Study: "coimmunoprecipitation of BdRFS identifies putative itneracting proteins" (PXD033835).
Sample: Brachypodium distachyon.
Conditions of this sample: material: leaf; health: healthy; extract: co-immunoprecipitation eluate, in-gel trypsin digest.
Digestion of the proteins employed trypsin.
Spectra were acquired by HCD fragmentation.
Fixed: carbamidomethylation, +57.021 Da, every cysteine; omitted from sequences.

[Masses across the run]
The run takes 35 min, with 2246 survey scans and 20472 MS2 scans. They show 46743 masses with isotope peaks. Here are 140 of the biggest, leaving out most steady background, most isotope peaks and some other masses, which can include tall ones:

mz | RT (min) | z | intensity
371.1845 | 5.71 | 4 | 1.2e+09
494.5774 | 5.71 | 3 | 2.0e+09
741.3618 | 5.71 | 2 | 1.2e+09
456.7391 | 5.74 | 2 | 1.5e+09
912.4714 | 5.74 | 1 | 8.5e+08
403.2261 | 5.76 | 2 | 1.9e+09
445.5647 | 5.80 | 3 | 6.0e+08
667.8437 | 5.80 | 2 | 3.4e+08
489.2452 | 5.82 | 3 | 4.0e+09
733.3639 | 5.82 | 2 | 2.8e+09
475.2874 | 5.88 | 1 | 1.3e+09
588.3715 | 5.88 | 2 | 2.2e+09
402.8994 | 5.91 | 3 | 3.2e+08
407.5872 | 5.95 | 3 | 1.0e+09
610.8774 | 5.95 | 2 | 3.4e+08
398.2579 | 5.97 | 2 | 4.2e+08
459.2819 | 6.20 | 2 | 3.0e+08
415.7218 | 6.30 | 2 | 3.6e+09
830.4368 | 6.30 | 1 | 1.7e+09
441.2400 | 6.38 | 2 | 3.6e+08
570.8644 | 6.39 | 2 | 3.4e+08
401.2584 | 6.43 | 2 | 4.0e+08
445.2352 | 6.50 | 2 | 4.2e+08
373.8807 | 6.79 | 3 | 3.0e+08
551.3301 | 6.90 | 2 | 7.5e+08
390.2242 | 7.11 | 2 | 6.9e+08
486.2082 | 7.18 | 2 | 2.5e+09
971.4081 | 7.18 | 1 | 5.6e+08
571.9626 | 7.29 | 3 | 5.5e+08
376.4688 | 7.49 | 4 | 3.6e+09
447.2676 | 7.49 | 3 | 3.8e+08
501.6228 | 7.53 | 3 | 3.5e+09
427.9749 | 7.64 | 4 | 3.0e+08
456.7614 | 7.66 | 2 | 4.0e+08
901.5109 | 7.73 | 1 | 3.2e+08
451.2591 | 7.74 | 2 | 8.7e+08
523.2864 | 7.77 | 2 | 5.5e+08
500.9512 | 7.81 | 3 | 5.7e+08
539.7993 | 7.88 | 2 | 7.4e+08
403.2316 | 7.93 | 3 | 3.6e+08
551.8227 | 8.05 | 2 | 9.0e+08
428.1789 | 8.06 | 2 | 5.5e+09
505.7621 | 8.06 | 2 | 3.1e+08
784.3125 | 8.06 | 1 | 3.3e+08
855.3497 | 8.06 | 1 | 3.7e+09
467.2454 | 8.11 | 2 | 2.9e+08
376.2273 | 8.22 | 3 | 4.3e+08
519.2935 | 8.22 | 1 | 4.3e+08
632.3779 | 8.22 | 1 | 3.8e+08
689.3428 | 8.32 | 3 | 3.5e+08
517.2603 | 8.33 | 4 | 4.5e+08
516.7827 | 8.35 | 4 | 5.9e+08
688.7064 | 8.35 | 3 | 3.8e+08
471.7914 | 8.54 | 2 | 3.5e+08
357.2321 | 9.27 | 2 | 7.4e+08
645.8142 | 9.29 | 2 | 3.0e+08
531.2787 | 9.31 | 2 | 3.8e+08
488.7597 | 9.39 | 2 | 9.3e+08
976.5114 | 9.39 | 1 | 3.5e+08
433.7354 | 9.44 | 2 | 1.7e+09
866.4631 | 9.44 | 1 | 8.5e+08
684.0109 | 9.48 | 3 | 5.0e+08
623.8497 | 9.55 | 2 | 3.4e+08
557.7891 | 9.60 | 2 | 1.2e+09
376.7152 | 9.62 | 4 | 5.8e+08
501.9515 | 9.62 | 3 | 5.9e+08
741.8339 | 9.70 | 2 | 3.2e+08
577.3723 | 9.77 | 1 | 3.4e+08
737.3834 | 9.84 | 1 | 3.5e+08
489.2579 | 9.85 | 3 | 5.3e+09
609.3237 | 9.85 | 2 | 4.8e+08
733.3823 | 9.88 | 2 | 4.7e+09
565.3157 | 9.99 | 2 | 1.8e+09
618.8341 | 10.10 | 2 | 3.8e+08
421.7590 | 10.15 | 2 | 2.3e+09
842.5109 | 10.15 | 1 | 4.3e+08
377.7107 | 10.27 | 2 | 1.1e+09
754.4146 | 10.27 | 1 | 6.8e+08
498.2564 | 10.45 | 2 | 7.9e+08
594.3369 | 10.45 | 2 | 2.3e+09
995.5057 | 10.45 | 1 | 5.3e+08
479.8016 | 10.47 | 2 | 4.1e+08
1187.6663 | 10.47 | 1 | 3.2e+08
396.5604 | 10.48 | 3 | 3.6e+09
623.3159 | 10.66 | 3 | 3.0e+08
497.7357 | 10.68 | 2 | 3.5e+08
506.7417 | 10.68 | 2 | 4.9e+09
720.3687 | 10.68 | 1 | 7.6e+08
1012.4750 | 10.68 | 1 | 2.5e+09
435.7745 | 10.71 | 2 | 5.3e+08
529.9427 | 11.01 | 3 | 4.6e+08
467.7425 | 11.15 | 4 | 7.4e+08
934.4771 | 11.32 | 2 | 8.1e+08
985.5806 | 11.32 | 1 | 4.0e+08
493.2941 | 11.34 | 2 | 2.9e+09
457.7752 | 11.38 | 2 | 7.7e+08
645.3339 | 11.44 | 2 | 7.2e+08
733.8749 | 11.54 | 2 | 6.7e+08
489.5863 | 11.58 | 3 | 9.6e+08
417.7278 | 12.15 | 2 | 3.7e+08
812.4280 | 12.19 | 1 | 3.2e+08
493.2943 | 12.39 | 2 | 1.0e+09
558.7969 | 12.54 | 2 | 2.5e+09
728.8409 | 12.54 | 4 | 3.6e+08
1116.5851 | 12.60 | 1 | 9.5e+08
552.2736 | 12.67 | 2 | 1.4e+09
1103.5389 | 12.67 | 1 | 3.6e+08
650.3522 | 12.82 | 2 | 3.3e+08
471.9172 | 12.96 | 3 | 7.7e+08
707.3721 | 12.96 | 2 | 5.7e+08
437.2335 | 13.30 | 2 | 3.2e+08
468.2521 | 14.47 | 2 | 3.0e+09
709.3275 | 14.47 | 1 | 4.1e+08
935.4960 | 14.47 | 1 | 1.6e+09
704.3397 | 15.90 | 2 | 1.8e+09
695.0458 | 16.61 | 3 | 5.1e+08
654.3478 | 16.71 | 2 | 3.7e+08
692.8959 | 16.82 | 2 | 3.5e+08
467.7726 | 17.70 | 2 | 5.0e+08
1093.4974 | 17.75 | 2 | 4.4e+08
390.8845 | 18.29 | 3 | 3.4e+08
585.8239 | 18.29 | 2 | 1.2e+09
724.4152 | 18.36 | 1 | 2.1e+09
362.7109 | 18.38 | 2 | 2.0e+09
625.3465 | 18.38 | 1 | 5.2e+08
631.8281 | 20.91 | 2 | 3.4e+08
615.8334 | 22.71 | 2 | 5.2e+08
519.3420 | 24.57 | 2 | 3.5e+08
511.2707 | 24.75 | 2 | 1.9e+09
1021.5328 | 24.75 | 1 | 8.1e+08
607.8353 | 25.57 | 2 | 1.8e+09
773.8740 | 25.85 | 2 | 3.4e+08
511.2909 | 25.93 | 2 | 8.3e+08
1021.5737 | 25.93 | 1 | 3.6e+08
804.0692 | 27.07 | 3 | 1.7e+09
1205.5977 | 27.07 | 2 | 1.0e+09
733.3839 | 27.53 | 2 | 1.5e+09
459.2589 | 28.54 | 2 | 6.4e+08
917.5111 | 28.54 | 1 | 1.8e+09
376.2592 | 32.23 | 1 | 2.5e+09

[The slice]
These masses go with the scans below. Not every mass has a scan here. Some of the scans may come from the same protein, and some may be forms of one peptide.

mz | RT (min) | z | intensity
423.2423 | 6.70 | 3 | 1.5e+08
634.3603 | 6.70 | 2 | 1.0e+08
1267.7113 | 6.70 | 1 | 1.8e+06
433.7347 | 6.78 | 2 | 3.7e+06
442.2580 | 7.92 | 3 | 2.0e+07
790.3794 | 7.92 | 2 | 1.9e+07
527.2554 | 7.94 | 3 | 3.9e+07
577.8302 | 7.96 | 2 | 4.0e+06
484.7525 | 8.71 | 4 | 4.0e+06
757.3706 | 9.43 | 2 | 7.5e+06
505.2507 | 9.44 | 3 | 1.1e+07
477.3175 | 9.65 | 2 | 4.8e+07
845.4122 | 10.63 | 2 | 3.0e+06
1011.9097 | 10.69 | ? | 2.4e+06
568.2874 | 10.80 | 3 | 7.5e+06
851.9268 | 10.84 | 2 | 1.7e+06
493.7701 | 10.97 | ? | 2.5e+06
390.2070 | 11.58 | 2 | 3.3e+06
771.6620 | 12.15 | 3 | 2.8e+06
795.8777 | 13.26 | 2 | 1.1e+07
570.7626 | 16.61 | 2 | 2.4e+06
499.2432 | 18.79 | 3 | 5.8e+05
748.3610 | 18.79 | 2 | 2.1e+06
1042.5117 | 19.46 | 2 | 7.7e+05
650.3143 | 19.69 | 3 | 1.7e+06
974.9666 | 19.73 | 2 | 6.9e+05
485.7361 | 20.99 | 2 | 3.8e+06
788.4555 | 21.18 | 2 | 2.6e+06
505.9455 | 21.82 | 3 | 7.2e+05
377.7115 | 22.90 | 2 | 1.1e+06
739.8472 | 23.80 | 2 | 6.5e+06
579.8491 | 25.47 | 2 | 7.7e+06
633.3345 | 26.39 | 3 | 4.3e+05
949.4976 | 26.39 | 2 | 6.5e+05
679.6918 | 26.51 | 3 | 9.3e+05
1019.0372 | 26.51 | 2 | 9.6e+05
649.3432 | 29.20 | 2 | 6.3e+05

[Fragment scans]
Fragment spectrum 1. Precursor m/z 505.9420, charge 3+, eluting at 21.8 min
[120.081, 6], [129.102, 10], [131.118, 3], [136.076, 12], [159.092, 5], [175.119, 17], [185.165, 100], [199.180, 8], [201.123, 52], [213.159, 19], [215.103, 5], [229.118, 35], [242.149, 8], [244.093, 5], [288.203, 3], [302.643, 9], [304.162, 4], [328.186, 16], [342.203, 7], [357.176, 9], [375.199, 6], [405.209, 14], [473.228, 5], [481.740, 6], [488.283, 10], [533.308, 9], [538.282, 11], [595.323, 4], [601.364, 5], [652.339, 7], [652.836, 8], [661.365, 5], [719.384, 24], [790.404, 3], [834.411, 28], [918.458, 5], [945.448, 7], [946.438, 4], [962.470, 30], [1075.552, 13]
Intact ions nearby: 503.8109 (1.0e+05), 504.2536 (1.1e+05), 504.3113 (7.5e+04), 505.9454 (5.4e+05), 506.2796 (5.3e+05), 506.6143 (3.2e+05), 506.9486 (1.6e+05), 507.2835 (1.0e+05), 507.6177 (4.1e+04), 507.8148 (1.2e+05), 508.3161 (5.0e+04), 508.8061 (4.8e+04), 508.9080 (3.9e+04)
Rank 1: LVDIIQDWKTER
Reliability: strong
Source protein: Haloacid dehalogenase-like hydrolase domain-containing protein (LOC100823594, A0A0Q3IDY0)
Assignments: 159.09 -> imm(W), 175.12 -> y1, 185.17 -> a2, 201.12 -> int. DI-CO, 213.16 -> b2, 215.10 -> int. VD, 229.12 -> int. DI, 242.15 -> int. IQ, 244.09 -> int. QD, 304.16 -> y2, 328.19 -> b3, 342.20 -> int. DII, 357.18 -> int. IQD, 405.21 -> y3, 473.23 -> y7-NH3^2+, 481.74 -> y7^2+, 533.31 -> y4, 538.28 -> y8^2+, 652.34 -> y10^2+, 652.84 -> y10^2+ 13C, 719.38 -> y5, 834.41 -> y6, 945.45 -> y7-NH3, 962.47 -> y7, 1075.55 -> y8

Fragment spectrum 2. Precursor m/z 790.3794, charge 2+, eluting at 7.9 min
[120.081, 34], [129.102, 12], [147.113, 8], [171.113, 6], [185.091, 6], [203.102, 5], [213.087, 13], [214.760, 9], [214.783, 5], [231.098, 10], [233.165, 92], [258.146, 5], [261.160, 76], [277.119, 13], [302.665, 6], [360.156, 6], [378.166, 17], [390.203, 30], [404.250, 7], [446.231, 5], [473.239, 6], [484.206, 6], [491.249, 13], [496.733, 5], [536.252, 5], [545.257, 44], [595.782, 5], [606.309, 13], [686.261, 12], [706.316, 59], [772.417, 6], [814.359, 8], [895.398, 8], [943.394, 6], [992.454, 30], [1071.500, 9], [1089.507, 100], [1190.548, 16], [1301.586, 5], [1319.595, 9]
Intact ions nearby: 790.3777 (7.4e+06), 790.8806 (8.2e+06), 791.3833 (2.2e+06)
Rank 1: LFETPPSSDSDKEK
Reliability: very strong
Source protein: Haloacid dehalogenase-like hydrolase domain-containing protein (LOC100823594, A0A0Q3IDY0)
Assignments: 120.08 -> imm(F), 129.10 -> y1-H2O, 147.11 -> y1, 185.09 -> int. PS, 203.10 -> int. ET-CO, 213.09 -> int. ET-H2O, 231.10 -> int. ET, 233.17 -> a2, 258.15 -> y2-H2O, 261.16 -> b2, 277.12 -> int. FE, 360.16 -> int. FET-H2O, 378.17 -> int. FET, 390.20 -> b3, 404.25 -> y3, 473.24 -> b4-H2O, 484.21 -> int. PPSSD, 491.25 -> b4, 496.73 -> y9^2+, 536.25 -> y10-H2O^2+, 545.26 -> y10^2+, 595.78 -> y11^2+, 606.31 -> y5, 895.40 -> y8, 992.45 -> y9, 1071.50 -> y10-H2O, 1089.51 -> y10, 1190.55 -> y11, 1301.59 -> y12-H2O, 1319.60 -> y12

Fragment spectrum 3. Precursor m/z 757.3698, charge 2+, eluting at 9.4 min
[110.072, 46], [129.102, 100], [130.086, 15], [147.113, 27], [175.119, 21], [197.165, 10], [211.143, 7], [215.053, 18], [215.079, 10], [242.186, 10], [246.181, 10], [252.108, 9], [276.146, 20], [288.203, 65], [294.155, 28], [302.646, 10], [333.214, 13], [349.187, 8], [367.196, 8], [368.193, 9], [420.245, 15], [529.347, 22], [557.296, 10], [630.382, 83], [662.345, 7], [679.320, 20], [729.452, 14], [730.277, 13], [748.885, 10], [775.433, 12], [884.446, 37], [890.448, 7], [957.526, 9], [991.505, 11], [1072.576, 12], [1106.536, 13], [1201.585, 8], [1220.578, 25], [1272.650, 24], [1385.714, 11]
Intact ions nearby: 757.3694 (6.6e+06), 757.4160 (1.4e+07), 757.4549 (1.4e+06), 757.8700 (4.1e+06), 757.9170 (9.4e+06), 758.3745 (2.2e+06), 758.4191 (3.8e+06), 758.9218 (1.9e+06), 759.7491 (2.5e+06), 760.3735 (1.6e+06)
Rank 1: GVHNDTDLTASDLR
Reliability: very strong
Source protein: Pyruvate, phosphate dikinase (LOC100840523, A0A0Q3J0Y5)
Assignments: 110.07 -> imm(H), 129.10 -> a2, 175.12 -> y1, 252.11 -> int. HN, 276.15 -> b3-H2O, 288.20 -> y2, 294.16 -> b3, 662.35 -> y6, 679.32 -> y12^2+, 775.43 -> y7, 890.45 -> y8, 991.51 -> y9, 1106.54 -> y10, 1220.58 -> y11

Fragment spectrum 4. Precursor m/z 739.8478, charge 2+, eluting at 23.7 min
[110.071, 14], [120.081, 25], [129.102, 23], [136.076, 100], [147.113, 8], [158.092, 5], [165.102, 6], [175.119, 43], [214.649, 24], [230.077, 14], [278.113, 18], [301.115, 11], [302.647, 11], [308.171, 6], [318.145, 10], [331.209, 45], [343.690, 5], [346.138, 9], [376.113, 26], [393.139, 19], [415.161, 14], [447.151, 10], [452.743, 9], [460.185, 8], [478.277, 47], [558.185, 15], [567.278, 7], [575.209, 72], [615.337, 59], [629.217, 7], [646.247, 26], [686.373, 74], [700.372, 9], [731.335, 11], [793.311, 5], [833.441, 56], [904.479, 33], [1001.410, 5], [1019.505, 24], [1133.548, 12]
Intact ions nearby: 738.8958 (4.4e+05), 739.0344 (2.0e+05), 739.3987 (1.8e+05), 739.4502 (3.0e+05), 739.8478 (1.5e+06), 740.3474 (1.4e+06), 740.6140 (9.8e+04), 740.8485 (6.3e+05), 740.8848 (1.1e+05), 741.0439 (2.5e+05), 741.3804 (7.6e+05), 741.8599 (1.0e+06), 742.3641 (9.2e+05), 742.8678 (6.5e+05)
Rank 1: (pyro)-QAYNDAFAHFGVR
Reliability: very strong
Source protein: Haloacid dehalogenase-like hydrolase domain-containing protein (LOC100823594, A0A0Q3IDY0)
Assignments: 110.07 -> imm(H), 120.08 -> imm(F), 136.08 -> imm(Y), 158.09 -> y1-NH3, 175.12 -> y1, 230.08 -> int. ND, 278.11 -> int. YN, 301.12 -> int. NDA, 318.15 -> a3, 331.21 -> y3, 343.69 -> y6^2+, 346.14 -> b3, 393.14 -> int. YND, 452.74 -> y8^2+, 460.19 -> b4, 478.28 -> y4, 558.19 -> b5-NH3, 567.28 -> y10^2+, 575.21 -> b5, 615.34 -> y5, 629.22 -> b6-NH3, 646.25 -> b6, 686.37 -> y6, 731.34 -> precursor-NH3^2+, 793.31 -> b7, 833.44 -> y7, 904.48 -> y8, 1001.41 -> b9, 1019.51 -> y9, 1133.55 -> y10

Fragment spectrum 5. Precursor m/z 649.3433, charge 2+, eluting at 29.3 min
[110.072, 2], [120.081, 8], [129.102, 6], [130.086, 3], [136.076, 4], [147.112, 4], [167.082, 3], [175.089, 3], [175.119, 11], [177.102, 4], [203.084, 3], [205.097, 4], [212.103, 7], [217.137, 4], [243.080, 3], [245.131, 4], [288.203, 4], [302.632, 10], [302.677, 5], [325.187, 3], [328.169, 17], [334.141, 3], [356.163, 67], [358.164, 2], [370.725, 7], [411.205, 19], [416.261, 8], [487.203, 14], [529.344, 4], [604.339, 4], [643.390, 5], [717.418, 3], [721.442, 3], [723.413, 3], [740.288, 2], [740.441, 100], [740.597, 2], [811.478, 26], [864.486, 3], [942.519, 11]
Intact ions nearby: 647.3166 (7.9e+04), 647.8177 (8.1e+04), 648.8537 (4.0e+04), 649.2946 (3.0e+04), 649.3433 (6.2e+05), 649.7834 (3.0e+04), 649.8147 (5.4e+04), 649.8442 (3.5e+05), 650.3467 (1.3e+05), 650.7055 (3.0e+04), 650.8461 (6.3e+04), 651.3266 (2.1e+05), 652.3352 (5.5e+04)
Rank 1: (pyro)-QMIMAPNIQLR
Reliability: very strong
Source protein: Pyruvate, phosphate dikinase (LOC100840523, A0A0Q3J0Y5)
Assignments: 175.09 -> int. MA-CO, 175.12 -> y1, 203.08 -> int. MA, 212.10 -> int. PN, 217.14 -> int. MI-CO, 243.08 -> b2, 245.13 -> int. MI, 288.20 -> y2, 325.19 -> int. PNI, 328.17 -> a3, 356.16 -> b3, 370.73 -> y6^2+, 416.26 -> y3, 487.20 -> b4, 529.34 -> y4, 643.39 -> y5, 723.41 -> y6-NH3, 740.44 -> y6, 811.48 -> y7, 942.52 -> y8

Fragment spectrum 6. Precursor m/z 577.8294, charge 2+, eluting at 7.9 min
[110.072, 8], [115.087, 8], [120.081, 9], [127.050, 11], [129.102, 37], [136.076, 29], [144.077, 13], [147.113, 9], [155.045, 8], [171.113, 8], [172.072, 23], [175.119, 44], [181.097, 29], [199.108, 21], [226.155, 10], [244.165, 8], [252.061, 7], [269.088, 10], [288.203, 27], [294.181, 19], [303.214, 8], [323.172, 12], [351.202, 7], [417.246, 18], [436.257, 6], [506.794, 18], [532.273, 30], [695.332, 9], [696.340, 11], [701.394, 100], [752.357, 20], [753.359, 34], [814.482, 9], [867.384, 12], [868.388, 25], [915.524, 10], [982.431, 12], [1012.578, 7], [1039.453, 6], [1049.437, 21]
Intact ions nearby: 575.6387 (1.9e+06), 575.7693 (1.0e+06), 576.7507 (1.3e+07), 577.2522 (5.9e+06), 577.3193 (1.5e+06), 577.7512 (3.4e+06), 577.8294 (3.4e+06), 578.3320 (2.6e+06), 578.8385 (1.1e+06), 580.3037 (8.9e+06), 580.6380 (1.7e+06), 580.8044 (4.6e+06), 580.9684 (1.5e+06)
Rank 1: AAPTIPATEKR
Reliability: very strong
Source protein: Pyruvate, phosphate dikinase (LOC100840523, A0A0Q3J0Y5)
Assignments: 115.09 -> a2, 175.12 -> y1, 303.21 -> y2, 323.17 -> b4-H2O, 351.20 -> y6^2+, 436.26 -> b5-H2O, 506.79 -> y9^2+, 701.39 -> y6, 814.48 -> y7, 915.52 -> y8, 1012.58 -> y9

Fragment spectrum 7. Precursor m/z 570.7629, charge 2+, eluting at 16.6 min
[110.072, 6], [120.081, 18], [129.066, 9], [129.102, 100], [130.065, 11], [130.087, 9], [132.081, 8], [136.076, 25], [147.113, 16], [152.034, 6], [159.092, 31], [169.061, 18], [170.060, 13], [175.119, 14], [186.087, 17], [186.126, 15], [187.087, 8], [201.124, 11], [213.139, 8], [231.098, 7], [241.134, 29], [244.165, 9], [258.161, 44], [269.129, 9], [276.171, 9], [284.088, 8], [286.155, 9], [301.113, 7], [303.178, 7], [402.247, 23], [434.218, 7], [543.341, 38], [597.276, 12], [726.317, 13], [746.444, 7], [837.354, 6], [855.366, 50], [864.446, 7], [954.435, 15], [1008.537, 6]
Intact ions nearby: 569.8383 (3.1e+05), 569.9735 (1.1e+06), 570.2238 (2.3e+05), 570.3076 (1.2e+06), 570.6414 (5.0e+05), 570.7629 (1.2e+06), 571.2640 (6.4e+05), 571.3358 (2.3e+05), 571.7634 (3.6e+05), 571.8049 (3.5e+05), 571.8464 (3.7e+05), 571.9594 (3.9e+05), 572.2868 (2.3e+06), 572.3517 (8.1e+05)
Rank 1: WVEEYMGAR
Reliability: very strong
Source protein: Pyruvate, phosphate dikinase (LOC100840523, A0A0Q3J0Y5)
Assignments: 136.08 -> imm(Y), 159.09 -> imm(W), 175.12 -> y1, 258.16 -> a2, 286.16 -> b2, 303.18 -> y3, 434.22 -> y4, 597.28 -> y5, 726.32 -> y6, 837.35 -> y7-H2O, 855.37 -> y7, 954.44 -> y8

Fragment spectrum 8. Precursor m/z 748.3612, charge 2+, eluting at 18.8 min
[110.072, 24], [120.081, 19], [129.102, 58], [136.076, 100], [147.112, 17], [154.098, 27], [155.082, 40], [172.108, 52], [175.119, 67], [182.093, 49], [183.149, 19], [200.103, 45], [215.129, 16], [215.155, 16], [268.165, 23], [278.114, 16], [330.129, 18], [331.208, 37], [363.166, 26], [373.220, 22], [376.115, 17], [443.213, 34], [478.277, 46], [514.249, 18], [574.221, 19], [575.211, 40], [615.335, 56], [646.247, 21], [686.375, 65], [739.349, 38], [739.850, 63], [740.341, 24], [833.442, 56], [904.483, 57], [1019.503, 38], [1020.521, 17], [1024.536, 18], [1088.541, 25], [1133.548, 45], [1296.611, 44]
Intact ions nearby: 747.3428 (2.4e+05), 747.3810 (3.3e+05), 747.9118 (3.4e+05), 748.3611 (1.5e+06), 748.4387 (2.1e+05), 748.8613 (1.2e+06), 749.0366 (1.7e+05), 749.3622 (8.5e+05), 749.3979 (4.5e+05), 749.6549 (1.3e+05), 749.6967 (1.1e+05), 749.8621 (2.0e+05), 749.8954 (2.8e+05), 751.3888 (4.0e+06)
Compared with scan 4, this peptide measures about 17.03 Da heavier. The peaks in common include that scan's y3, y4, y5, y6, y7, y8, y9 and y10. Moved by the same mass: scan 4's b3 to 363.17.
Rank 1: QAYNDAFAHFGVR
Reliability: very strong
Source protein: Haloacid dehalogenase-like hydrolase domain-containing protein (LOC100823594, A0A0Q3IDY0)
Assignments: 110.07 -> imm(H), 120.08 -> imm(F), 136.08 -> imm(Y), 172.11 -> a2, 175.12 -> y1, 182.09 -> b2-H2O, 200.10 -> b2, 278.11 -> int. YN, 331.21 -> y3, 363.17 -> b3, 478.28 -> y4, 574.22 -> b5-H2O, 575.21 -> b5-NH3, 615.34 -> y5, 646.25 -> b6-NH3, 686.38 -> y6, 739.35 -> precursor-H2O^2+, 739.85 -> precursor-NH3^2+, 833.44 -> y7, 904.48 -> y8, 1019.50 -> y9, 1133.55 -> y10, 1296.61 -> y11

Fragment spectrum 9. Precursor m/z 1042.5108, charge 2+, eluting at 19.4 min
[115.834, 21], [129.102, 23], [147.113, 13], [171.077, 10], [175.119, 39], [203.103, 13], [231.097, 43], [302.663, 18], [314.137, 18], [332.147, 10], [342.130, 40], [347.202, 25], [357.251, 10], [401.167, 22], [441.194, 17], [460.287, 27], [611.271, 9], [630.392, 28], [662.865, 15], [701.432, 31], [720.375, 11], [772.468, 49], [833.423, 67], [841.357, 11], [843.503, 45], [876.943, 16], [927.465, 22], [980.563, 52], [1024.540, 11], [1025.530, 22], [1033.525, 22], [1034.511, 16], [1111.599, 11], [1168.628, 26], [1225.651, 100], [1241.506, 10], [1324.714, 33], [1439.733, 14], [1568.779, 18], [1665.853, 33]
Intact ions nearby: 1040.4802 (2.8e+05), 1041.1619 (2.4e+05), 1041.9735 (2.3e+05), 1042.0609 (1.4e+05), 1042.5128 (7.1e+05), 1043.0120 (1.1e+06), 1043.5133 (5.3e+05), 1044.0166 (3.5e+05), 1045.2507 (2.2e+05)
Rank 1: TETSPEDVGGMHAAAGILTAR
Reliability: very strong
Source protein: Pyruvate, phosphate dikinase (LOC100840523, A0A0Q3J0Y5)
Assignments: 175.12 -> y1, 203.10 -> a2, 231.10 -> b2, 314.14 -> b3-H2O, 332.15 -> b3, 342.13 -> int. PED, 347.20 -> y3, 401.17 -> b4-H2O, 441.19 -> int. PEDV, 460.29 -> y4, 630.39 -> y6, 662.87 -> y14^2+, 701.43 -> y7, 720.38 -> y15^2+, 772.47 -> y8, 833.42 -> y17^2+, 841.36 -> b8-H2O, 843.50 -> y9, 876.94 -> y18^2+, 927.47 -> y19^2+, 980.56 -> y10, 1111.60 -> y11, 1168.63 -> y12, 1225.65 -> y13, 1241.51 -> b12, 1324.71 -> y14, 1439.73 -> y15, 1568.78 -> y16, 1665.85 -> y17

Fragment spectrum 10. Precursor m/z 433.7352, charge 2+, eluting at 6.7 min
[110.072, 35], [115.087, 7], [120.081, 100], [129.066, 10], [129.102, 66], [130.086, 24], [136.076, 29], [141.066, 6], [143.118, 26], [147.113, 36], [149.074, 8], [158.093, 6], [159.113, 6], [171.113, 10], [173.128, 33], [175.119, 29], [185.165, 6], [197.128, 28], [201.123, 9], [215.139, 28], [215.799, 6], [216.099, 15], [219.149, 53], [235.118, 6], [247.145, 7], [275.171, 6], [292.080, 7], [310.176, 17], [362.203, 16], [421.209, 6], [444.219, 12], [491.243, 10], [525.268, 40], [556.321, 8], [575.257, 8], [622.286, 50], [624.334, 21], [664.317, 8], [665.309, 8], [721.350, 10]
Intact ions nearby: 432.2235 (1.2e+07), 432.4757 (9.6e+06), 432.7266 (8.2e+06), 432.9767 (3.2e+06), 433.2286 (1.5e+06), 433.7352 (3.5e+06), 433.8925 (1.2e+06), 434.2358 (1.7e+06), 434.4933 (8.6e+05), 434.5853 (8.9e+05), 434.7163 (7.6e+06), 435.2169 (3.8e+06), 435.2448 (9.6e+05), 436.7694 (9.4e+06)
Rank 1: ELVSQYK
Reliability: strong
Source protein: Pyruvate, phosphate dikinase (LOC100840523, A0A0Q3J0Y5)
Assignments: 129.10 -> y1-H2O, 130.09 -> y1-NH3, 136.08 -> imm(Y), 147.11 -> y1, 215.14 -> a2, 310.18 -> y2, 421.21 -> y3-NH3, 525.27 -> y4, 624.33 -> y5

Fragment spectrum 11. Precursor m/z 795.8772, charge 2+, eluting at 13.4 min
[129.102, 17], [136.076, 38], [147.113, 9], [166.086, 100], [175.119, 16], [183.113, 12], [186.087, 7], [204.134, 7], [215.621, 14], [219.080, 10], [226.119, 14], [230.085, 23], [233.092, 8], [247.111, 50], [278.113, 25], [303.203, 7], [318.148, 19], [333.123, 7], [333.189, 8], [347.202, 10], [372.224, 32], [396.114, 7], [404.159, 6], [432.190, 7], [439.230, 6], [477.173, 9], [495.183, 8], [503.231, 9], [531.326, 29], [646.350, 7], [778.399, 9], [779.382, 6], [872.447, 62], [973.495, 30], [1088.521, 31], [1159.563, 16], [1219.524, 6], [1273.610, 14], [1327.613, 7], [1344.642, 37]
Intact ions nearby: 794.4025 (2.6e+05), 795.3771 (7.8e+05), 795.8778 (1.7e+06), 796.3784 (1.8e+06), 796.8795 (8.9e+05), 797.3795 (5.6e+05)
Rank 1: VM(ox)ANADTPEDALTAR
Reliability: very strong
Source protein: Pyruvate, phosphate dikinase (LOC100840523, A0A0Q3J0Y5)
Assignments: 175.12 -> y1, 183.11 -> b2-CH4SO, 186.09 -> int. AN, 219.08 -> int. M(ox)A, 247.11 -> b2, 318.15 -> b3, 333.12 -> int. M(ox)AN, 347.20 -> y3, 404.16 -> int. M(ox)ANA, 432.19 -> b4, 439.23 -> b5-CH4SO, 503.23 -> b5, 531.33 -> y5, 646.35 -> y6, 872.45 -> y8, 973.50 -> y9, 1088.52 -> y10, 1159.56 -> y11, 1273.61 -> y12, 1327.61 -> y13-NH3, 1344.64 -> y13

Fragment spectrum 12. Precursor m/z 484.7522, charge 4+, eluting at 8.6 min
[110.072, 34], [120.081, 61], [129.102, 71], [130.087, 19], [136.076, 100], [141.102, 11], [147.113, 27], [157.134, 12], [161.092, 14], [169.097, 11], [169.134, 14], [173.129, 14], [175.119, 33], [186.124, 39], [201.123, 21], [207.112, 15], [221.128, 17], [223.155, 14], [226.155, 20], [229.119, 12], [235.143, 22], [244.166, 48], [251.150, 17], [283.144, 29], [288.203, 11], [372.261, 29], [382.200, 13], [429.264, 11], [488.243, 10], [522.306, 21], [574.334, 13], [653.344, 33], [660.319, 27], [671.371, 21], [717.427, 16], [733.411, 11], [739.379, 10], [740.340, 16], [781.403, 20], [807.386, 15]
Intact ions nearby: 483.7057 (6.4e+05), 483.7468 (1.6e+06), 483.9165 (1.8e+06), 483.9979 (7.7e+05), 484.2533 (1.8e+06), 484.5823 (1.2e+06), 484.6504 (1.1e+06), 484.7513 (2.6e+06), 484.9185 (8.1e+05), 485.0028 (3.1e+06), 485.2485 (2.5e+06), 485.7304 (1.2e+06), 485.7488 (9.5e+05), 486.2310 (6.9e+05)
Rank 1: NVYVEAKGEQFPSDPKK
Reliability: weak
Source protein: Pyruvate, phosphate dikinase (LOC100840523, A0A0Q3J0Y5), if the peptide is right
Assignments: 120.08 -> imm(F), 129.10 -> y1-H2O, 130.09 -> y1-NH3, 136.08 -> imm(Y), 147.11 -> y1, 186.12 -> a2, 235.14 -> y4-H2O^2+, 372.26 -> y3, 671.37 -> y6

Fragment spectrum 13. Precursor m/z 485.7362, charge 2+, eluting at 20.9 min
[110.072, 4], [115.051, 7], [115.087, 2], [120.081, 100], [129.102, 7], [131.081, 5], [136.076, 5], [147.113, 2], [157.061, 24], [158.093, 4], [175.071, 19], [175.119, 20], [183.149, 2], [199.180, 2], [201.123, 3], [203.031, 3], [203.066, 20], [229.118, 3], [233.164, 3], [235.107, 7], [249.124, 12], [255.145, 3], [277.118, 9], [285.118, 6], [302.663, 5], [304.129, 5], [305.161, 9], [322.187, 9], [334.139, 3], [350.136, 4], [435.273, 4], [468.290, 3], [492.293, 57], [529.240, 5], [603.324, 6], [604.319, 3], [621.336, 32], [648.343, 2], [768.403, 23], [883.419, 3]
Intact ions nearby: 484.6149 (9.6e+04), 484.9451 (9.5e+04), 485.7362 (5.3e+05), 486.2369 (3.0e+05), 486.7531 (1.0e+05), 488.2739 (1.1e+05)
Rank 1: SDFEGIFR
Reliability: very strong
Source protein: Pyruvate, phosphate dikinase (LOC100840523, A0A0Q3J0Y5)
Assignments: 120.08 -> imm(F), 158.09 -> y1-NH3, 175.07 -> a2, 175.12 -> y1, 203.07 -> b2, 249.12 -> int. FE-CO, 277.12 -> int. FE, 305.16 -> y2-NH3, 322.19 -> y2, 334.14 -> int. FEG, 350.14 -> b3, 435.27 -> y3, 492.29 -> y4, 603.32 -> y5-H2O, 621.34 -> y5, 768.40 -> y6

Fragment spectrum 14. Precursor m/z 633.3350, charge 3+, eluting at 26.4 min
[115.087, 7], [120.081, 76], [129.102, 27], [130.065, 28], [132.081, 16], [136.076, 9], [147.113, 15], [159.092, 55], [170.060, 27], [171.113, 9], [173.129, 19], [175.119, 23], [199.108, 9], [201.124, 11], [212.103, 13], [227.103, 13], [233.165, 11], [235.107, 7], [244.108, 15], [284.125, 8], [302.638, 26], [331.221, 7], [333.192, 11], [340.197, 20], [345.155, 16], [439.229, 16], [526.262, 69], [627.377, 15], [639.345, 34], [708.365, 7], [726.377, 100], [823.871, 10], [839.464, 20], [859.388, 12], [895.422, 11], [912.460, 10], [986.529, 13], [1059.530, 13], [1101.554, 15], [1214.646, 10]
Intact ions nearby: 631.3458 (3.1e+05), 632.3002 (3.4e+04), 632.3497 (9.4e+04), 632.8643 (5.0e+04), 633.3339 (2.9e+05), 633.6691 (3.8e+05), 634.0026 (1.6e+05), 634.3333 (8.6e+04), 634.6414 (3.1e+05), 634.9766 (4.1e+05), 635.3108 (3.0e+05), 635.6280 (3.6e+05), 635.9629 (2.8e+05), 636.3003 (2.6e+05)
Rank 1: WGTPNKIDFLSLSYTR
Reliability: very strong
Source protein: Pyruvate kinase (LOC100824548, I1IUG0)
Assignments: 120.08 -> imm(F), 136.08 -> imm(Y), 159.09 -> imm(W), 171.11 -> int. TP-CO, 173.13 -> int. LS-CO, 175.12 -> y1, 199.11 -> int. TP, 201.12 -> int. LS, 212.10 -> int. PN, 244.11 -> b2, 340.20 -> int. PNK, 345.16 -> b3, 439.23 -> y3, 526.26 -> y4, 639.35 -> y5, 708.37 -> y6-H2O, 726.38 -> y6, 839.46 -> y7, 895.42 -> b8-NH3, 912.46 -> b8, 986.53 -> y8, 1059.53 -> b9, 1101.55 -> y9, 1214.65 -> y10

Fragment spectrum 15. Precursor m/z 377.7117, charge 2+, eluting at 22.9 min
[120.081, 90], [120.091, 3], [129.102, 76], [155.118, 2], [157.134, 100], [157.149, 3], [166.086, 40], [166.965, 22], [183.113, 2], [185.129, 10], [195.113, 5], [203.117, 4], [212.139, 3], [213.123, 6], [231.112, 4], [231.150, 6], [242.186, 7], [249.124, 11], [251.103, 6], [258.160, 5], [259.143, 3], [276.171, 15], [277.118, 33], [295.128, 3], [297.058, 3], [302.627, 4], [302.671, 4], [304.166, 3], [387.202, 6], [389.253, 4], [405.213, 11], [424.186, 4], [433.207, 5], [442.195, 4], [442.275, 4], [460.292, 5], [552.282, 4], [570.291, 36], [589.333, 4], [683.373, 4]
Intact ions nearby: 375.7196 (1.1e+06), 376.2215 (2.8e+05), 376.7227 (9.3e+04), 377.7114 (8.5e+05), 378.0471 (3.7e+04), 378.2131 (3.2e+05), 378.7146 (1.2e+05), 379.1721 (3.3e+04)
Rank 1: no confident match

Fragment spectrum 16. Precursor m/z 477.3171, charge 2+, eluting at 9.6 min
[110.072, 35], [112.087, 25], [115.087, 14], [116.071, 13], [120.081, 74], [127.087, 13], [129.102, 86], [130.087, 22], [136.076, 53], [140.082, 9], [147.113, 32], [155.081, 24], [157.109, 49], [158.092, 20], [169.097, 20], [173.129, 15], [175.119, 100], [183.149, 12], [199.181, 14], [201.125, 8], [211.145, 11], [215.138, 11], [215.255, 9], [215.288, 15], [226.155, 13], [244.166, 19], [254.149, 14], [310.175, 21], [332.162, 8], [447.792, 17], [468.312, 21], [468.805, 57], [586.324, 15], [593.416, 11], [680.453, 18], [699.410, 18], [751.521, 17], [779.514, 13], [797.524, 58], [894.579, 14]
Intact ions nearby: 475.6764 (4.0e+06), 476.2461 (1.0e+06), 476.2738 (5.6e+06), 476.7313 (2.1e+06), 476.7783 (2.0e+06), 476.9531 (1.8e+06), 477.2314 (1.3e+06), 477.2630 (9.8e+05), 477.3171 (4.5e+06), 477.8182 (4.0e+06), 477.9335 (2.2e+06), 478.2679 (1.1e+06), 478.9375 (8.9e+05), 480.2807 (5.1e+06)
Rank 1: RPLLLSVR
Reliability: very strong
Source protein: Pyruvate, phosphate dikinase (LOC100840523, A0A0Q3J0Y5)
Assignments: 112.09 -> imm(R-NH3), 157.11 -> y1-H2O, 158.09 -> y1-NH3, 175.12 -> y1, 468.31 -> precursor-H2O^2+, 468.81 -> precursor-NH3^2+, 593.42 -> b5, 751.52 -> a7, 779.51 -> b7, 797.52 -> y7

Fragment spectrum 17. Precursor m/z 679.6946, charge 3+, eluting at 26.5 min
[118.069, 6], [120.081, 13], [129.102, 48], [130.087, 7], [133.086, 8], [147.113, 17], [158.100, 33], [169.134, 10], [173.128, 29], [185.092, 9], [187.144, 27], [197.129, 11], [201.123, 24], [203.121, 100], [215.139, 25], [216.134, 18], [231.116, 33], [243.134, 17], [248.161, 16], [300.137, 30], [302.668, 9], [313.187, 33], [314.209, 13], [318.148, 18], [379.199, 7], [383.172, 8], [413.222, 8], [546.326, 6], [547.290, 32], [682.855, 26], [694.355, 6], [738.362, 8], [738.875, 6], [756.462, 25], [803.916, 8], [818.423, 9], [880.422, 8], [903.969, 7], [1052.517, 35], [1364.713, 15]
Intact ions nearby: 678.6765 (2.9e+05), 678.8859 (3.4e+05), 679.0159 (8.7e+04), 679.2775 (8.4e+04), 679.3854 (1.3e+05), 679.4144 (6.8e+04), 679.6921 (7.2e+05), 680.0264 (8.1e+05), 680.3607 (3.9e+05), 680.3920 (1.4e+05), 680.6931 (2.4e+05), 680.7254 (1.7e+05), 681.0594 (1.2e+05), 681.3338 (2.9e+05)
Rank 1: MVSILEPSKPNFFPAMTK
Reliability: very strong
Source protein: Pyruvate kinase (LOC100824548, I1IUG0)
Assignments: 120.08 -> imm(F), 129.10 -> y1-H2O, 130.09 -> y1-NH3, 147.11 -> y1, 173.13 -> int. SI-CO, 185.09 -> int. PS, 201.12 -> int. SI, 203.12 -> a2, 215.14 -> int. LE-CO, 216.13 -> int. SK, 231.12 -> b2, 243.13 -> int. LE, 248.16 -> y2, 300.14 -> b3-H2O, 313.19 -> int. PSK, 314.21 -> int. SIL, 318.15 -> b3, 379.20 -> y3, 413.22 -> b4-H2O, 547.29 -> y5, 682.86 -> y12^2+, 694.36 -> y6, 738.36 -> y13-H2O^2+, 803.92 -> y14^2+, 903.97 -> y16^2+, 1052.52 -> y9, 1364.71 -> y12

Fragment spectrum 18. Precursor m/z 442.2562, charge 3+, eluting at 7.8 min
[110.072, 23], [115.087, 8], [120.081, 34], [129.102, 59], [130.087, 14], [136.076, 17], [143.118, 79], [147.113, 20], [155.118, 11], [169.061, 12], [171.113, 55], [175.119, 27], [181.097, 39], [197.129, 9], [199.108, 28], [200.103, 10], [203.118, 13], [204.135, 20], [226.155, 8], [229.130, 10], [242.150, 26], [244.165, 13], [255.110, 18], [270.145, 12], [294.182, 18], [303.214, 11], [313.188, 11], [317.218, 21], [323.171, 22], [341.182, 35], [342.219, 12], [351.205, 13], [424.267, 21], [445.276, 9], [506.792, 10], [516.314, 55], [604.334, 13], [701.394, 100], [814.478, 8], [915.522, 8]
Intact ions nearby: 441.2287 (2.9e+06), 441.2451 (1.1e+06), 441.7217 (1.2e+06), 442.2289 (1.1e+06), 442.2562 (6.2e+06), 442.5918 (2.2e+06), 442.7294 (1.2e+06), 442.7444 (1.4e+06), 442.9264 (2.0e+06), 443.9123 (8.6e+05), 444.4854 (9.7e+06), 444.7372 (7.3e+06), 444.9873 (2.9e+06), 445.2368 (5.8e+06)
Relative to scan 6, the neutral mass is about 170.10 Da heavier. Shared peaks include that scan's y1, y2, y6, y6^2+, y7, y8 and y9^2+.
Rank 1: AVAAPTIPATEKR
Reliability: strong
Source protein: Pyruvate, phosphate dikinase (LOC100840523, A0A0Q3J0Y5)
Assignments: 143.12 -> a2, 171.11 -> b2, 175.12 -> y1, 242.15 -> b3, 270.15 -> int. APT, 303.21 -> y2, 313.19 -> b4, 341.18 -> int. AAPT, 351.21 -> y6^2+, 506.79 -> y9^2+, 701.39 -> y6, 814.48 -> y7, 915.52 -> y8

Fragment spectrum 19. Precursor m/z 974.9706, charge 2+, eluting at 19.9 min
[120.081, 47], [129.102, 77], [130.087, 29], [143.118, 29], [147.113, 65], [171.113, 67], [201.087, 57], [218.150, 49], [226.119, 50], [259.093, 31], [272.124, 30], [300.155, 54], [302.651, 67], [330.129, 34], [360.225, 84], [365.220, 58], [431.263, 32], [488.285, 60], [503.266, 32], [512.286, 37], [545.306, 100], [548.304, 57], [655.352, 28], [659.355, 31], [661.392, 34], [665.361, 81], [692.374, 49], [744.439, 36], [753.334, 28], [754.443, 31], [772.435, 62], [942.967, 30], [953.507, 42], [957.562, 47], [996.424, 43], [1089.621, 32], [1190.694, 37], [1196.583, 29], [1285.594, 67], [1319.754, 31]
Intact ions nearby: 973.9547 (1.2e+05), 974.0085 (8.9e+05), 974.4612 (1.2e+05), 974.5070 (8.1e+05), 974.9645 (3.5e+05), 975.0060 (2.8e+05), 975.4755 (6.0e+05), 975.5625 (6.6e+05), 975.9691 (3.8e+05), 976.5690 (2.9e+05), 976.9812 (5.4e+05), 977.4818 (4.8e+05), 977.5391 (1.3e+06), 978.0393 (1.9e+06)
Rank 1: VGICGEHGGEPSSVAFFAK
Reliability: strong
Source protein: Pyruvate, phosphate dikinase (LOC100840523, A0A0Q3J0Y5)
Assignments: 120.08 -> imm(F), 129.10 -> a2, 130.09 -> y1-NH3, 147.11 -> y1, 218.15 -> y2, 272.12 -> int. PSS, 365.22 -> y3, 512.29 -> y4, 665.36 -> y6-NH3, 753.33 -> b7, 953.51 -> y9, 996.42 -> b10, 1196.58 -> y12

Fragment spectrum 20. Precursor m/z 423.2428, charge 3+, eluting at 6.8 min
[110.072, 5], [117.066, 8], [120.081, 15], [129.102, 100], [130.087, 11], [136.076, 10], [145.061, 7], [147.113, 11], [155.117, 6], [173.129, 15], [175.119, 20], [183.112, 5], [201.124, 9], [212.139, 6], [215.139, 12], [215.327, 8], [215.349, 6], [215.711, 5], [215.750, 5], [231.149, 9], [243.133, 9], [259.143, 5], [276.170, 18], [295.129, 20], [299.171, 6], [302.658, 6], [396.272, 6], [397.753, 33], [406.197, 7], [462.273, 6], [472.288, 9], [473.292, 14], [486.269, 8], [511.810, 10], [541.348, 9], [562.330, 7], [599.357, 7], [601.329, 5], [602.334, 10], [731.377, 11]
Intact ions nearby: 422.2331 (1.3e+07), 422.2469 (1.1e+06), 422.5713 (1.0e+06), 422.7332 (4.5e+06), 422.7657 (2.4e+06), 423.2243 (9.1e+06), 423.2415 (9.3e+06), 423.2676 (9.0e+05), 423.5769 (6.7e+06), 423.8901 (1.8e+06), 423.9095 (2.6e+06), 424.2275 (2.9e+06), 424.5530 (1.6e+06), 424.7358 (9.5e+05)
Rank 1: SGTVEPRPGVLR
Reliability: very strong
Source protein: Haloacid dehalogenase-like hydrolase domain-containing protein (LOC100823594, A0A0Q3IDY0)
Assignments: 117.07 -> a2, 145.06 -> b2, 175.12 -> y1, 397.75 -> y7^2+, 462.27 -> y8^2+, 511.81 -> y9^2+, 541.35 -> y5, 562.33 -> y10^2+

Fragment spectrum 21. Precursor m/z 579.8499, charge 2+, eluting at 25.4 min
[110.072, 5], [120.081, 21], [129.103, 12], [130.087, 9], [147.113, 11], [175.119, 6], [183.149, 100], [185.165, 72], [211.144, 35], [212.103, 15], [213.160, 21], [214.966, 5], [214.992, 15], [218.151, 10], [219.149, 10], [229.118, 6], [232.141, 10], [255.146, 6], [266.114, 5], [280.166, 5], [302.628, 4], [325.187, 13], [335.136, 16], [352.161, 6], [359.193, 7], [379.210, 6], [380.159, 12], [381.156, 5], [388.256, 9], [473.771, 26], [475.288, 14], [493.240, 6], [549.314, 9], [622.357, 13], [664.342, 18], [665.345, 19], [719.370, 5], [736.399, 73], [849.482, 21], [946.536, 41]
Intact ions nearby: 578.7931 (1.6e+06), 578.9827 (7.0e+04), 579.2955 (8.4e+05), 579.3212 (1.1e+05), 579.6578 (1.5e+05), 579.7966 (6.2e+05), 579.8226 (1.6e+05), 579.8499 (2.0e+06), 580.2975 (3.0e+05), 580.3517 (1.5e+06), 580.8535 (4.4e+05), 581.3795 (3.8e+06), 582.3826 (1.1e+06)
Rank 1: VLPINFSGLAK
Reliability: very strong
Source protein: Pyruvate kinase (LOC100824548, I1IUG0)
Assignments: 120.08 -> imm(F), 129.10 -> y1-H2O, 130.09 -> y1-NH3, 147.11 -> y1, 183.15 -> int. LP-CO, 185.17 -> a2, 211.14 -> int. LP, 213.16 -> b2, 218.15 -> y2, 325.19 -> int. PIN, 388.26 -> y4, 473.77 -> y9^2+, 475.29 -> y5, 622.36 -> y6, 719.37 -> y7-NH3, 736.40 -> y7, 849.48 -> y8, 946.54 -> y9

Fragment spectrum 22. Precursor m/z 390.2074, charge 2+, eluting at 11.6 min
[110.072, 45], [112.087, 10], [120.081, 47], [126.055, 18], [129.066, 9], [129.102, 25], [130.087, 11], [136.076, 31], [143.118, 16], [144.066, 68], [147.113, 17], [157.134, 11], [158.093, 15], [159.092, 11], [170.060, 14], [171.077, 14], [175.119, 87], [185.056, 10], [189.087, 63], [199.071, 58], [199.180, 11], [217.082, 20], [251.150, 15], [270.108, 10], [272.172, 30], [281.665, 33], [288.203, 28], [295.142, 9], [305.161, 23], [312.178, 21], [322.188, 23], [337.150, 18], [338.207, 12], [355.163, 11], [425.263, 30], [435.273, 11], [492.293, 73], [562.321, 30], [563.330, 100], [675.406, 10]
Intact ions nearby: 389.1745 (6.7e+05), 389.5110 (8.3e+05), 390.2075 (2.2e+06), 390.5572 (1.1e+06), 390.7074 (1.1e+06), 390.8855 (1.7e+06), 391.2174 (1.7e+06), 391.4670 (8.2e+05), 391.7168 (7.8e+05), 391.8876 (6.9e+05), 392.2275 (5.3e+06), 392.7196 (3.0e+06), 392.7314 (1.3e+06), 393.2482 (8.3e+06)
Rank 1: DTAGIFR
Reliability: very strong
Source protein: serine--tRNA ligase (LOC100836441, I1HDY2)
Assignments: 112.09 -> imm(R-NH3), 120.08 -> imm(F), 129.07 -> int. AG, 158.09 -> y1-NH3, 175.12 -> y1, 189.09 -> a2, 199.07 -> b2-H2O, 217.08 -> b2, 270.11 -> b3-H2O, 305.16 -> y2-NH3, 322.19 -> y2, 435.27 -> y3, 492.29 -> y4, 563.33 -> y5

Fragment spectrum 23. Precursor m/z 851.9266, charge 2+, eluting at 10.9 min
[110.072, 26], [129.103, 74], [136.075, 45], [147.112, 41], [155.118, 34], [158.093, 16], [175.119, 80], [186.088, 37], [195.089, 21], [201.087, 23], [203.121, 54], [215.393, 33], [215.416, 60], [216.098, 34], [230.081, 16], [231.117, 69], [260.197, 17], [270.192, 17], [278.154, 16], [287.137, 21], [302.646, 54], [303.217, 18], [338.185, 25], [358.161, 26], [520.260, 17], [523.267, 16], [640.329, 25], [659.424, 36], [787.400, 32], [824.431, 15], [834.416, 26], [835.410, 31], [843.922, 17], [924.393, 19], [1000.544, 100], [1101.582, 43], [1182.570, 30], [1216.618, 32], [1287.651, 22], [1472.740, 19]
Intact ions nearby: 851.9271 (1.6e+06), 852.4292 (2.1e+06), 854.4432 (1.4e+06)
Rank 1: VMANADTPEDALTARK
Reliability: very strong
Source protein: Pyruvate, phosphate dikinase (LOC100840523, A0A0Q3J0Y5)
Assignments: 129.10 -> y1-H2O, 147.11 -> y1, 203.12 -> a2, 231.12 -> b2, 303.22 -> y2, 659.42 -> y6, 1000.54 -> y9, 1101.58 -> y10, 1216.62 -> y11, 1287.65 -> y12, 1472.74 -> y14

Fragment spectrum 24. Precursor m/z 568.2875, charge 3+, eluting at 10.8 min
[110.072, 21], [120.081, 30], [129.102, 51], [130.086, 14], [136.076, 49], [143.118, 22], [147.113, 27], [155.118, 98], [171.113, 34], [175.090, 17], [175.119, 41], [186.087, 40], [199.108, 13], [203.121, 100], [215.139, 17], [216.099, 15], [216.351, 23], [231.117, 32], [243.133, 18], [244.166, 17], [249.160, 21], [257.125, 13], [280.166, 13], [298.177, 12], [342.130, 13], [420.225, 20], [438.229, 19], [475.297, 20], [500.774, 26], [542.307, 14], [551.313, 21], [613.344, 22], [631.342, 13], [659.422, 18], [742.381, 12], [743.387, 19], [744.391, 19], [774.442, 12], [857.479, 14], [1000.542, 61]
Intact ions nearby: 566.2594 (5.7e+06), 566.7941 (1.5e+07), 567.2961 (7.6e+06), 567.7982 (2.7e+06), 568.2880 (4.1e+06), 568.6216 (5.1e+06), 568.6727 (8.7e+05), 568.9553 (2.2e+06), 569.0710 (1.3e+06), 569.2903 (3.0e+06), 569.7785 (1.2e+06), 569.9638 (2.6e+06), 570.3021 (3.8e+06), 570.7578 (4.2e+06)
The same neutral mass as scan 23, in a different charge state and at about the same time. Shared peaks include that scan's b2, y1, y6 and y9.
Rank 1: VMANADTPEDALTARK
Reliability: strong
Source protein: Pyruvate, phosphate dikinase (LOC100840523, A0A0Q3J0Y5)
Assignments: 129.10 -> y1-H2O, 130.09 -> y1-NH3, 147.11 -> y1, 203.12 -> a2, 231.12 -> b2, 257.13 -> int. ANA, 342.13 -> int. PED, 475.30 -> y4, 500.77 -> y9^2+, 659.42 -> y6, 774.44 -> y7, 1000.54 -> y9

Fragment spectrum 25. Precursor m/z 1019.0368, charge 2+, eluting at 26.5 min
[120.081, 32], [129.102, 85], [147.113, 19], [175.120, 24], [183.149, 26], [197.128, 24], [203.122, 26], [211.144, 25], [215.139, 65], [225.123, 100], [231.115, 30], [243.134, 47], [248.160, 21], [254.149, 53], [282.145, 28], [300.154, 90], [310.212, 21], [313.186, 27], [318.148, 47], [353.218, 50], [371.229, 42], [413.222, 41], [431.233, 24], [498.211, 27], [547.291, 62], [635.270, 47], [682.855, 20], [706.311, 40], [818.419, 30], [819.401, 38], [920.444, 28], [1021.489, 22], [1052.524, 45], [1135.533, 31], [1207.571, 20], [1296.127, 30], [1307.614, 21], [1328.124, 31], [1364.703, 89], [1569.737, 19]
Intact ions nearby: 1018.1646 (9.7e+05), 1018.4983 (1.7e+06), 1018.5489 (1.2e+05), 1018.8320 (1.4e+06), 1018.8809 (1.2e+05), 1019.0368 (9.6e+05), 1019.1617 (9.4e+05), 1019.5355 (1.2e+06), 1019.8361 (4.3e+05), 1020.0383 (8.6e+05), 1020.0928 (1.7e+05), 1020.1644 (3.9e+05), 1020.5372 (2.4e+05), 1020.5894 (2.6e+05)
Same neutral mass as scan 17, in a different charge state and at about the same time. The peaks in common include that scan's b2, b3, y1, y2, y5, y9, y12 and y12^2+.
Rank 1: MVSILEPSKPNFFPAMTK
Reliability: strong
Source protein: Pyruvate kinase (LOC100824548, I1IUG0)
Assignments: 120.08 -> imm(F), 129.10 -> y1-H2O, 147.11 -> y1, 203.12 -> a2, 231.12 -> b2, 248.16 -> y2, 313.19 -> int. PSK, 318.15 -> b3, 413.22 -> b4-H2O, 431.23 -> b4, 547.29 -> y5, 682.86 -> y12^2+, 1052.52 -> y9, 1364.70 -> y12
Probably mixed in: ELGVPIVM(ox)HDYLTGGFTANTTLAHYCR, charge 3, m/z 1018.16; its peaks: 175.12 -> y1, 243.13 -> b2, 300.15 -> b3, 498.21 -> y3, 635.27 -> y4, 706.31 -> y5, 920.44 -> y7, 1021.49 -> y8, 1135.53 -> y9, 1307.61 -> y11

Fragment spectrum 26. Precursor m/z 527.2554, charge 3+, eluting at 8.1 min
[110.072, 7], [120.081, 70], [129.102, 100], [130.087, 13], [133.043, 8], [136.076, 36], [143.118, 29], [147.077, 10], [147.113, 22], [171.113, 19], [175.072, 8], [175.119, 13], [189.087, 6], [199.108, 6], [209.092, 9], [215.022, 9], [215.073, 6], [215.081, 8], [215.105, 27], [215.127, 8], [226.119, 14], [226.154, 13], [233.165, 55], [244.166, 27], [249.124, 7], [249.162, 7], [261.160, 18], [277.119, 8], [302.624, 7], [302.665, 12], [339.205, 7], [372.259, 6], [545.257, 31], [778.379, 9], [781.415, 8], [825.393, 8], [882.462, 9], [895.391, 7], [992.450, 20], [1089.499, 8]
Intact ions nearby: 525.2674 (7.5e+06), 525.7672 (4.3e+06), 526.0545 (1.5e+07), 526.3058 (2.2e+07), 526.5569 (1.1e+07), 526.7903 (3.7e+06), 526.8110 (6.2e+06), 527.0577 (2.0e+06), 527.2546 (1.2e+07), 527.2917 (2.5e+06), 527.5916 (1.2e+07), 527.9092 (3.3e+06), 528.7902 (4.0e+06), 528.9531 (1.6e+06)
The same neutral mass as scan 2, in a different charge state and at about the same time. Shared peaks include that scan's b2, y1, y8, y9, y10 and y10^2+.
Rank 1: LFETPPSSDSDKEK
Reliability: strong
Source protein: Haloacid dehalogenase-like hydrolase domain-containing protein (LOC100823594, A0A0Q3IDY0)
Assignments: 120.08 -> imm(F), 129.10 -> y1-H2O, 130.09 -> y1-NH3, 147.11 -> y1, 233.17 -> a2, 261.16 -> b2, 545.26 -> y10^2+, 895.39 -> y8, 992.45 -> y9, 1089.50 -> y10

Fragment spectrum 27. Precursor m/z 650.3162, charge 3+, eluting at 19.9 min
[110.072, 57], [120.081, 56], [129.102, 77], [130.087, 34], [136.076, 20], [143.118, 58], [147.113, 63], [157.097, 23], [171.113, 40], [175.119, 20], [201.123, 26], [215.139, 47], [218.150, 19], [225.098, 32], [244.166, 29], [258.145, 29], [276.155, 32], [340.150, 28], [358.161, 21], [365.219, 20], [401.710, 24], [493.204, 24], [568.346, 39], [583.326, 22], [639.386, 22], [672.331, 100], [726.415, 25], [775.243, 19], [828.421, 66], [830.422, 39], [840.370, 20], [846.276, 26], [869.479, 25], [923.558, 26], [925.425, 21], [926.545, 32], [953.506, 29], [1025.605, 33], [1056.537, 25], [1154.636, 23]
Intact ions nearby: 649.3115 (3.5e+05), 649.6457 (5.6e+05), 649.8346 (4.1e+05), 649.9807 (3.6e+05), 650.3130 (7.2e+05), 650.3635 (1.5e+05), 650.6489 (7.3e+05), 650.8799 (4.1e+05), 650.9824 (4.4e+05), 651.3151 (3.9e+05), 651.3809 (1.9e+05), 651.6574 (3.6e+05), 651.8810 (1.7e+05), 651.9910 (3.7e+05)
Same neutral mass as scan 19, at another charge and at about the same time. Recurring here: that scan's y1, y2, y3 and y9.
Rank 1: VGICGEHGGEPSSVAFFAK
Reliability: strong
Source protein: Pyruvate, phosphate dikinase (LOC100840523, A0A0Q3J0Y5)
Assignments: 110.07 -> imm(H), 120.08 -> imm(F), 129.10 -> a2, 130.09 -> y1-NH3, 147.11 -> y1, 157.10 -> b2, 201.12 -> y2-NH3, 218.15 -> y2, 258.15 -> int. SVA, 365.22 -> y3, 583.33 -> y5, 840.37 -> y16^2+, 925.43 -> y18^2+, 953.51 -> y9

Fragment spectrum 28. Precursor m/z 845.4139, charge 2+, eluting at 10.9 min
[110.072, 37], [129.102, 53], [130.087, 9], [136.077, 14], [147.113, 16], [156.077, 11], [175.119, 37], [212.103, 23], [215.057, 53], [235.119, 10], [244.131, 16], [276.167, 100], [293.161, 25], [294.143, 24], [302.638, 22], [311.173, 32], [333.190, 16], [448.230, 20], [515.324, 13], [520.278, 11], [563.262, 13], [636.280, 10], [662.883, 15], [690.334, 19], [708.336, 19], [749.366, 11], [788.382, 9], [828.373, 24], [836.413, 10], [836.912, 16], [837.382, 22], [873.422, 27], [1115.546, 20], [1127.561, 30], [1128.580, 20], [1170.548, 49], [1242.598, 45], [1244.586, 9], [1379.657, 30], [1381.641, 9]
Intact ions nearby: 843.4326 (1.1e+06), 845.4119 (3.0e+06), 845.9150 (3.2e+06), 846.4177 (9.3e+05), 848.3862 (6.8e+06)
Rank 1: KDLYPHVEPYDTGR
Reliability: strong
Source protein: Proline iminopeptidase (LOC100832852, A0A0Q3IHT0)
Assignments: 110.07 -> imm(H), 136.08 -> imm(Y), 175.12 -> y1, 244.13 -> b2, 333.19 -> y3, 520.28 -> b4, 690.33 -> y6-H2O, 708.34 -> y6, 749.37 -> b13-H2O^2+, 836.41 -> precursor-H2O^2+, 836.91 -> precursor-NH3^2+, 837.38 -> y7, 1170.55 -> y10, 1242.60 -> b10

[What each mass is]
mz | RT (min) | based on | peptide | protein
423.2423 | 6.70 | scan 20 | SGTVEPRPGVLR | Haloacid dehalogenase-like hydrolase domain-containing protein (A0A0Q3IDY0)
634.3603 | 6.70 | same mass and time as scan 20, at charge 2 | SGTVEPRPGVLR | Haloacid dehalogenase-like hydrolase domain-containing protein (A0A0Q3IDY0)
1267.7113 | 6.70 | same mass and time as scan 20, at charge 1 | SGTVEPRPGVLR | Haloacid dehalogenase-like hydrolase domain-containing protein (A0A0Q3IDY0)
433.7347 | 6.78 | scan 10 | ELVSQYK | Pyruvate, phosphate dikinase (A0A0Q3J0Y5)
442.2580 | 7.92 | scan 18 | AVAAPTIPATEKR | Pyruvate, phosphate dikinase (A0A0Q3J0Y5)
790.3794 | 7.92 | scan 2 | LFETPPSSDSDKEK | Haloacid dehalogenase-like hydrolase domain-containing protein (A0A0Q3IDY0)
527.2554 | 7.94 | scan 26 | LFETPPSSDSDKEK | Haloacid dehalogenase-like hydrolase domain-containing protein (A0A0Q3IDY0)
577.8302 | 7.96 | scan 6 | AAPTIPATEKR | Pyruvate, phosphate dikinase (A0A0Q3J0Y5)
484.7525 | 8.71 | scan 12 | NVYVEAKGEQFPSDPKK (uncertain) | Pyruvate, phosphate dikinase (A0A0Q3J0Y5), if the peptide is right
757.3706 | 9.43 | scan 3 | GVHNDTDLTASDLR | Pyruvate, phosphate dikinase (A0A0Q3J0Y5)
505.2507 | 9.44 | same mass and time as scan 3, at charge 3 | GVHNDTDLTASDLR | Pyruvate, phosphate dikinase (A0A0Q3J0Y5)
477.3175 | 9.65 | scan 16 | RPLLLSVR | Pyruvate, phosphate dikinase (A0A0Q3J0Y5)
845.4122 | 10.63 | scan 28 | KDLYPHVEPYDTGR | Proline iminopeptidase (A0A0Q3IHT0)
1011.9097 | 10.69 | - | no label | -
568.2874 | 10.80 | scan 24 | VMANADTPEDALTARK | Pyruvate, phosphate dikinase (A0A0Q3J0Y5)
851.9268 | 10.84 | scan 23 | VMANADTPEDALTARK | Pyruvate, phosphate dikinase (A0A0Q3J0Y5)
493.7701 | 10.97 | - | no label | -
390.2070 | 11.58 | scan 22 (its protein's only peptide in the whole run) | DTAGIFR | serine--tRNA ligase (I1HDY2) (rests on one peptide)
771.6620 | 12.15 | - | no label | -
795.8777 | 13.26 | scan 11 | VM(ox)ANADTPEDALTAR | Pyruvate, phosphate dikinase (A0A0Q3J0Y5)
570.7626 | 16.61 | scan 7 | WVEEYMGAR | Pyruvate, phosphate dikinase (A0A0Q3J0Y5)
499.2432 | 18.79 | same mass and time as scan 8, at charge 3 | QAYNDAFAHFGVR | Haloacid dehalogenase-like hydrolase domain-containing protein (A0A0Q3IDY0)
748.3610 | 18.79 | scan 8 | QAYNDAFAHFGVR | Haloacid dehalogenase-like hydrolase domain-containing protein (A0A0Q3IDY0)
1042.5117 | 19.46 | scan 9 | TETSPEDVGGMHAAAGILTAR | Pyruvate, phosphate dikinase (A0A0Q3J0Y5)
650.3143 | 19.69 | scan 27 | VGICGEHGGEPSSVAFFAK | Pyruvate, phosphate dikinase (A0A0Q3J0Y5)
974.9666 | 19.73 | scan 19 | VGICGEHGGEPSSVAFFAK | Pyruvate, phosphate dikinase (A0A0Q3J0Y5)
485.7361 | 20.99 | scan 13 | SDFEGIFR | Pyruvate, phosphate dikinase (A0A0Q3J0Y5)
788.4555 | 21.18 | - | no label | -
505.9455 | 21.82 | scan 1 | LVDIIQDWKTER | Haloacid dehalogenase-like hydrolase domain-containing protein (A0A0Q3IDY0)
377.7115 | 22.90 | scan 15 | no label | -
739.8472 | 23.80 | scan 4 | (pyro)-QAYNDAFAHFGVR | Haloacid dehalogenase-like hydrolase domain-containing protein (A0A0Q3IDY0)
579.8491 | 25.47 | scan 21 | VLPINFSGLAK | Pyruvate kinase (I1IUG0)
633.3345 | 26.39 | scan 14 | WGTPNKIDFLSLSYTR | Pyruvate kinase (I1IUG0)
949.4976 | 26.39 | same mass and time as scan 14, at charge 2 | WGTPNKIDFLSLSYTR | Pyruvate kinase (I1IUG0)
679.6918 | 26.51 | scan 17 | MVSILEPSKPNFFPAMTK | Pyruvate kinase (I1IUG0)
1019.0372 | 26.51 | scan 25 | MVSILEPSKPNFFPAMTK | Pyruvate kinase (I1IUG0)
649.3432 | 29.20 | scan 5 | (pyro)-QMIMAPNIQLR | Pyruvate, phosphate dikinase (A0A0Q3J0Y5)

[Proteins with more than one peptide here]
- Scans 1, 2, 4, 8, 20 and 26: 4 peptides of Haloacid dehalogenase-like hydrolase domain-containing protein (LOC100823594, A0A0Q3IDY0). These scans cover residues 84-96, 140-165 and 172-183 of its 317 residues.
- Scans 3, 5, 6, 7, 9, 10, 11, 13, 16, 18, 19, 23, 24 and 27: 12 peptides of Pyruvate, phosphate dikinase (LOC100840523, A0A0Q3J0Y5). These scans cover residues 61-73, 144-152, 158-165, 236-256, 502-522, 609-624, 651-661, 674-681 and 903-921 of its 946 residues. Scan 12 may belong here too.
- Scans 14, 17, 21 and 25: 3 peptides of Pyruvate kinase (LOC100824548, I1IUG0). These scans cover residues 14-31, 130-140 and 215-230 of its 527 residues.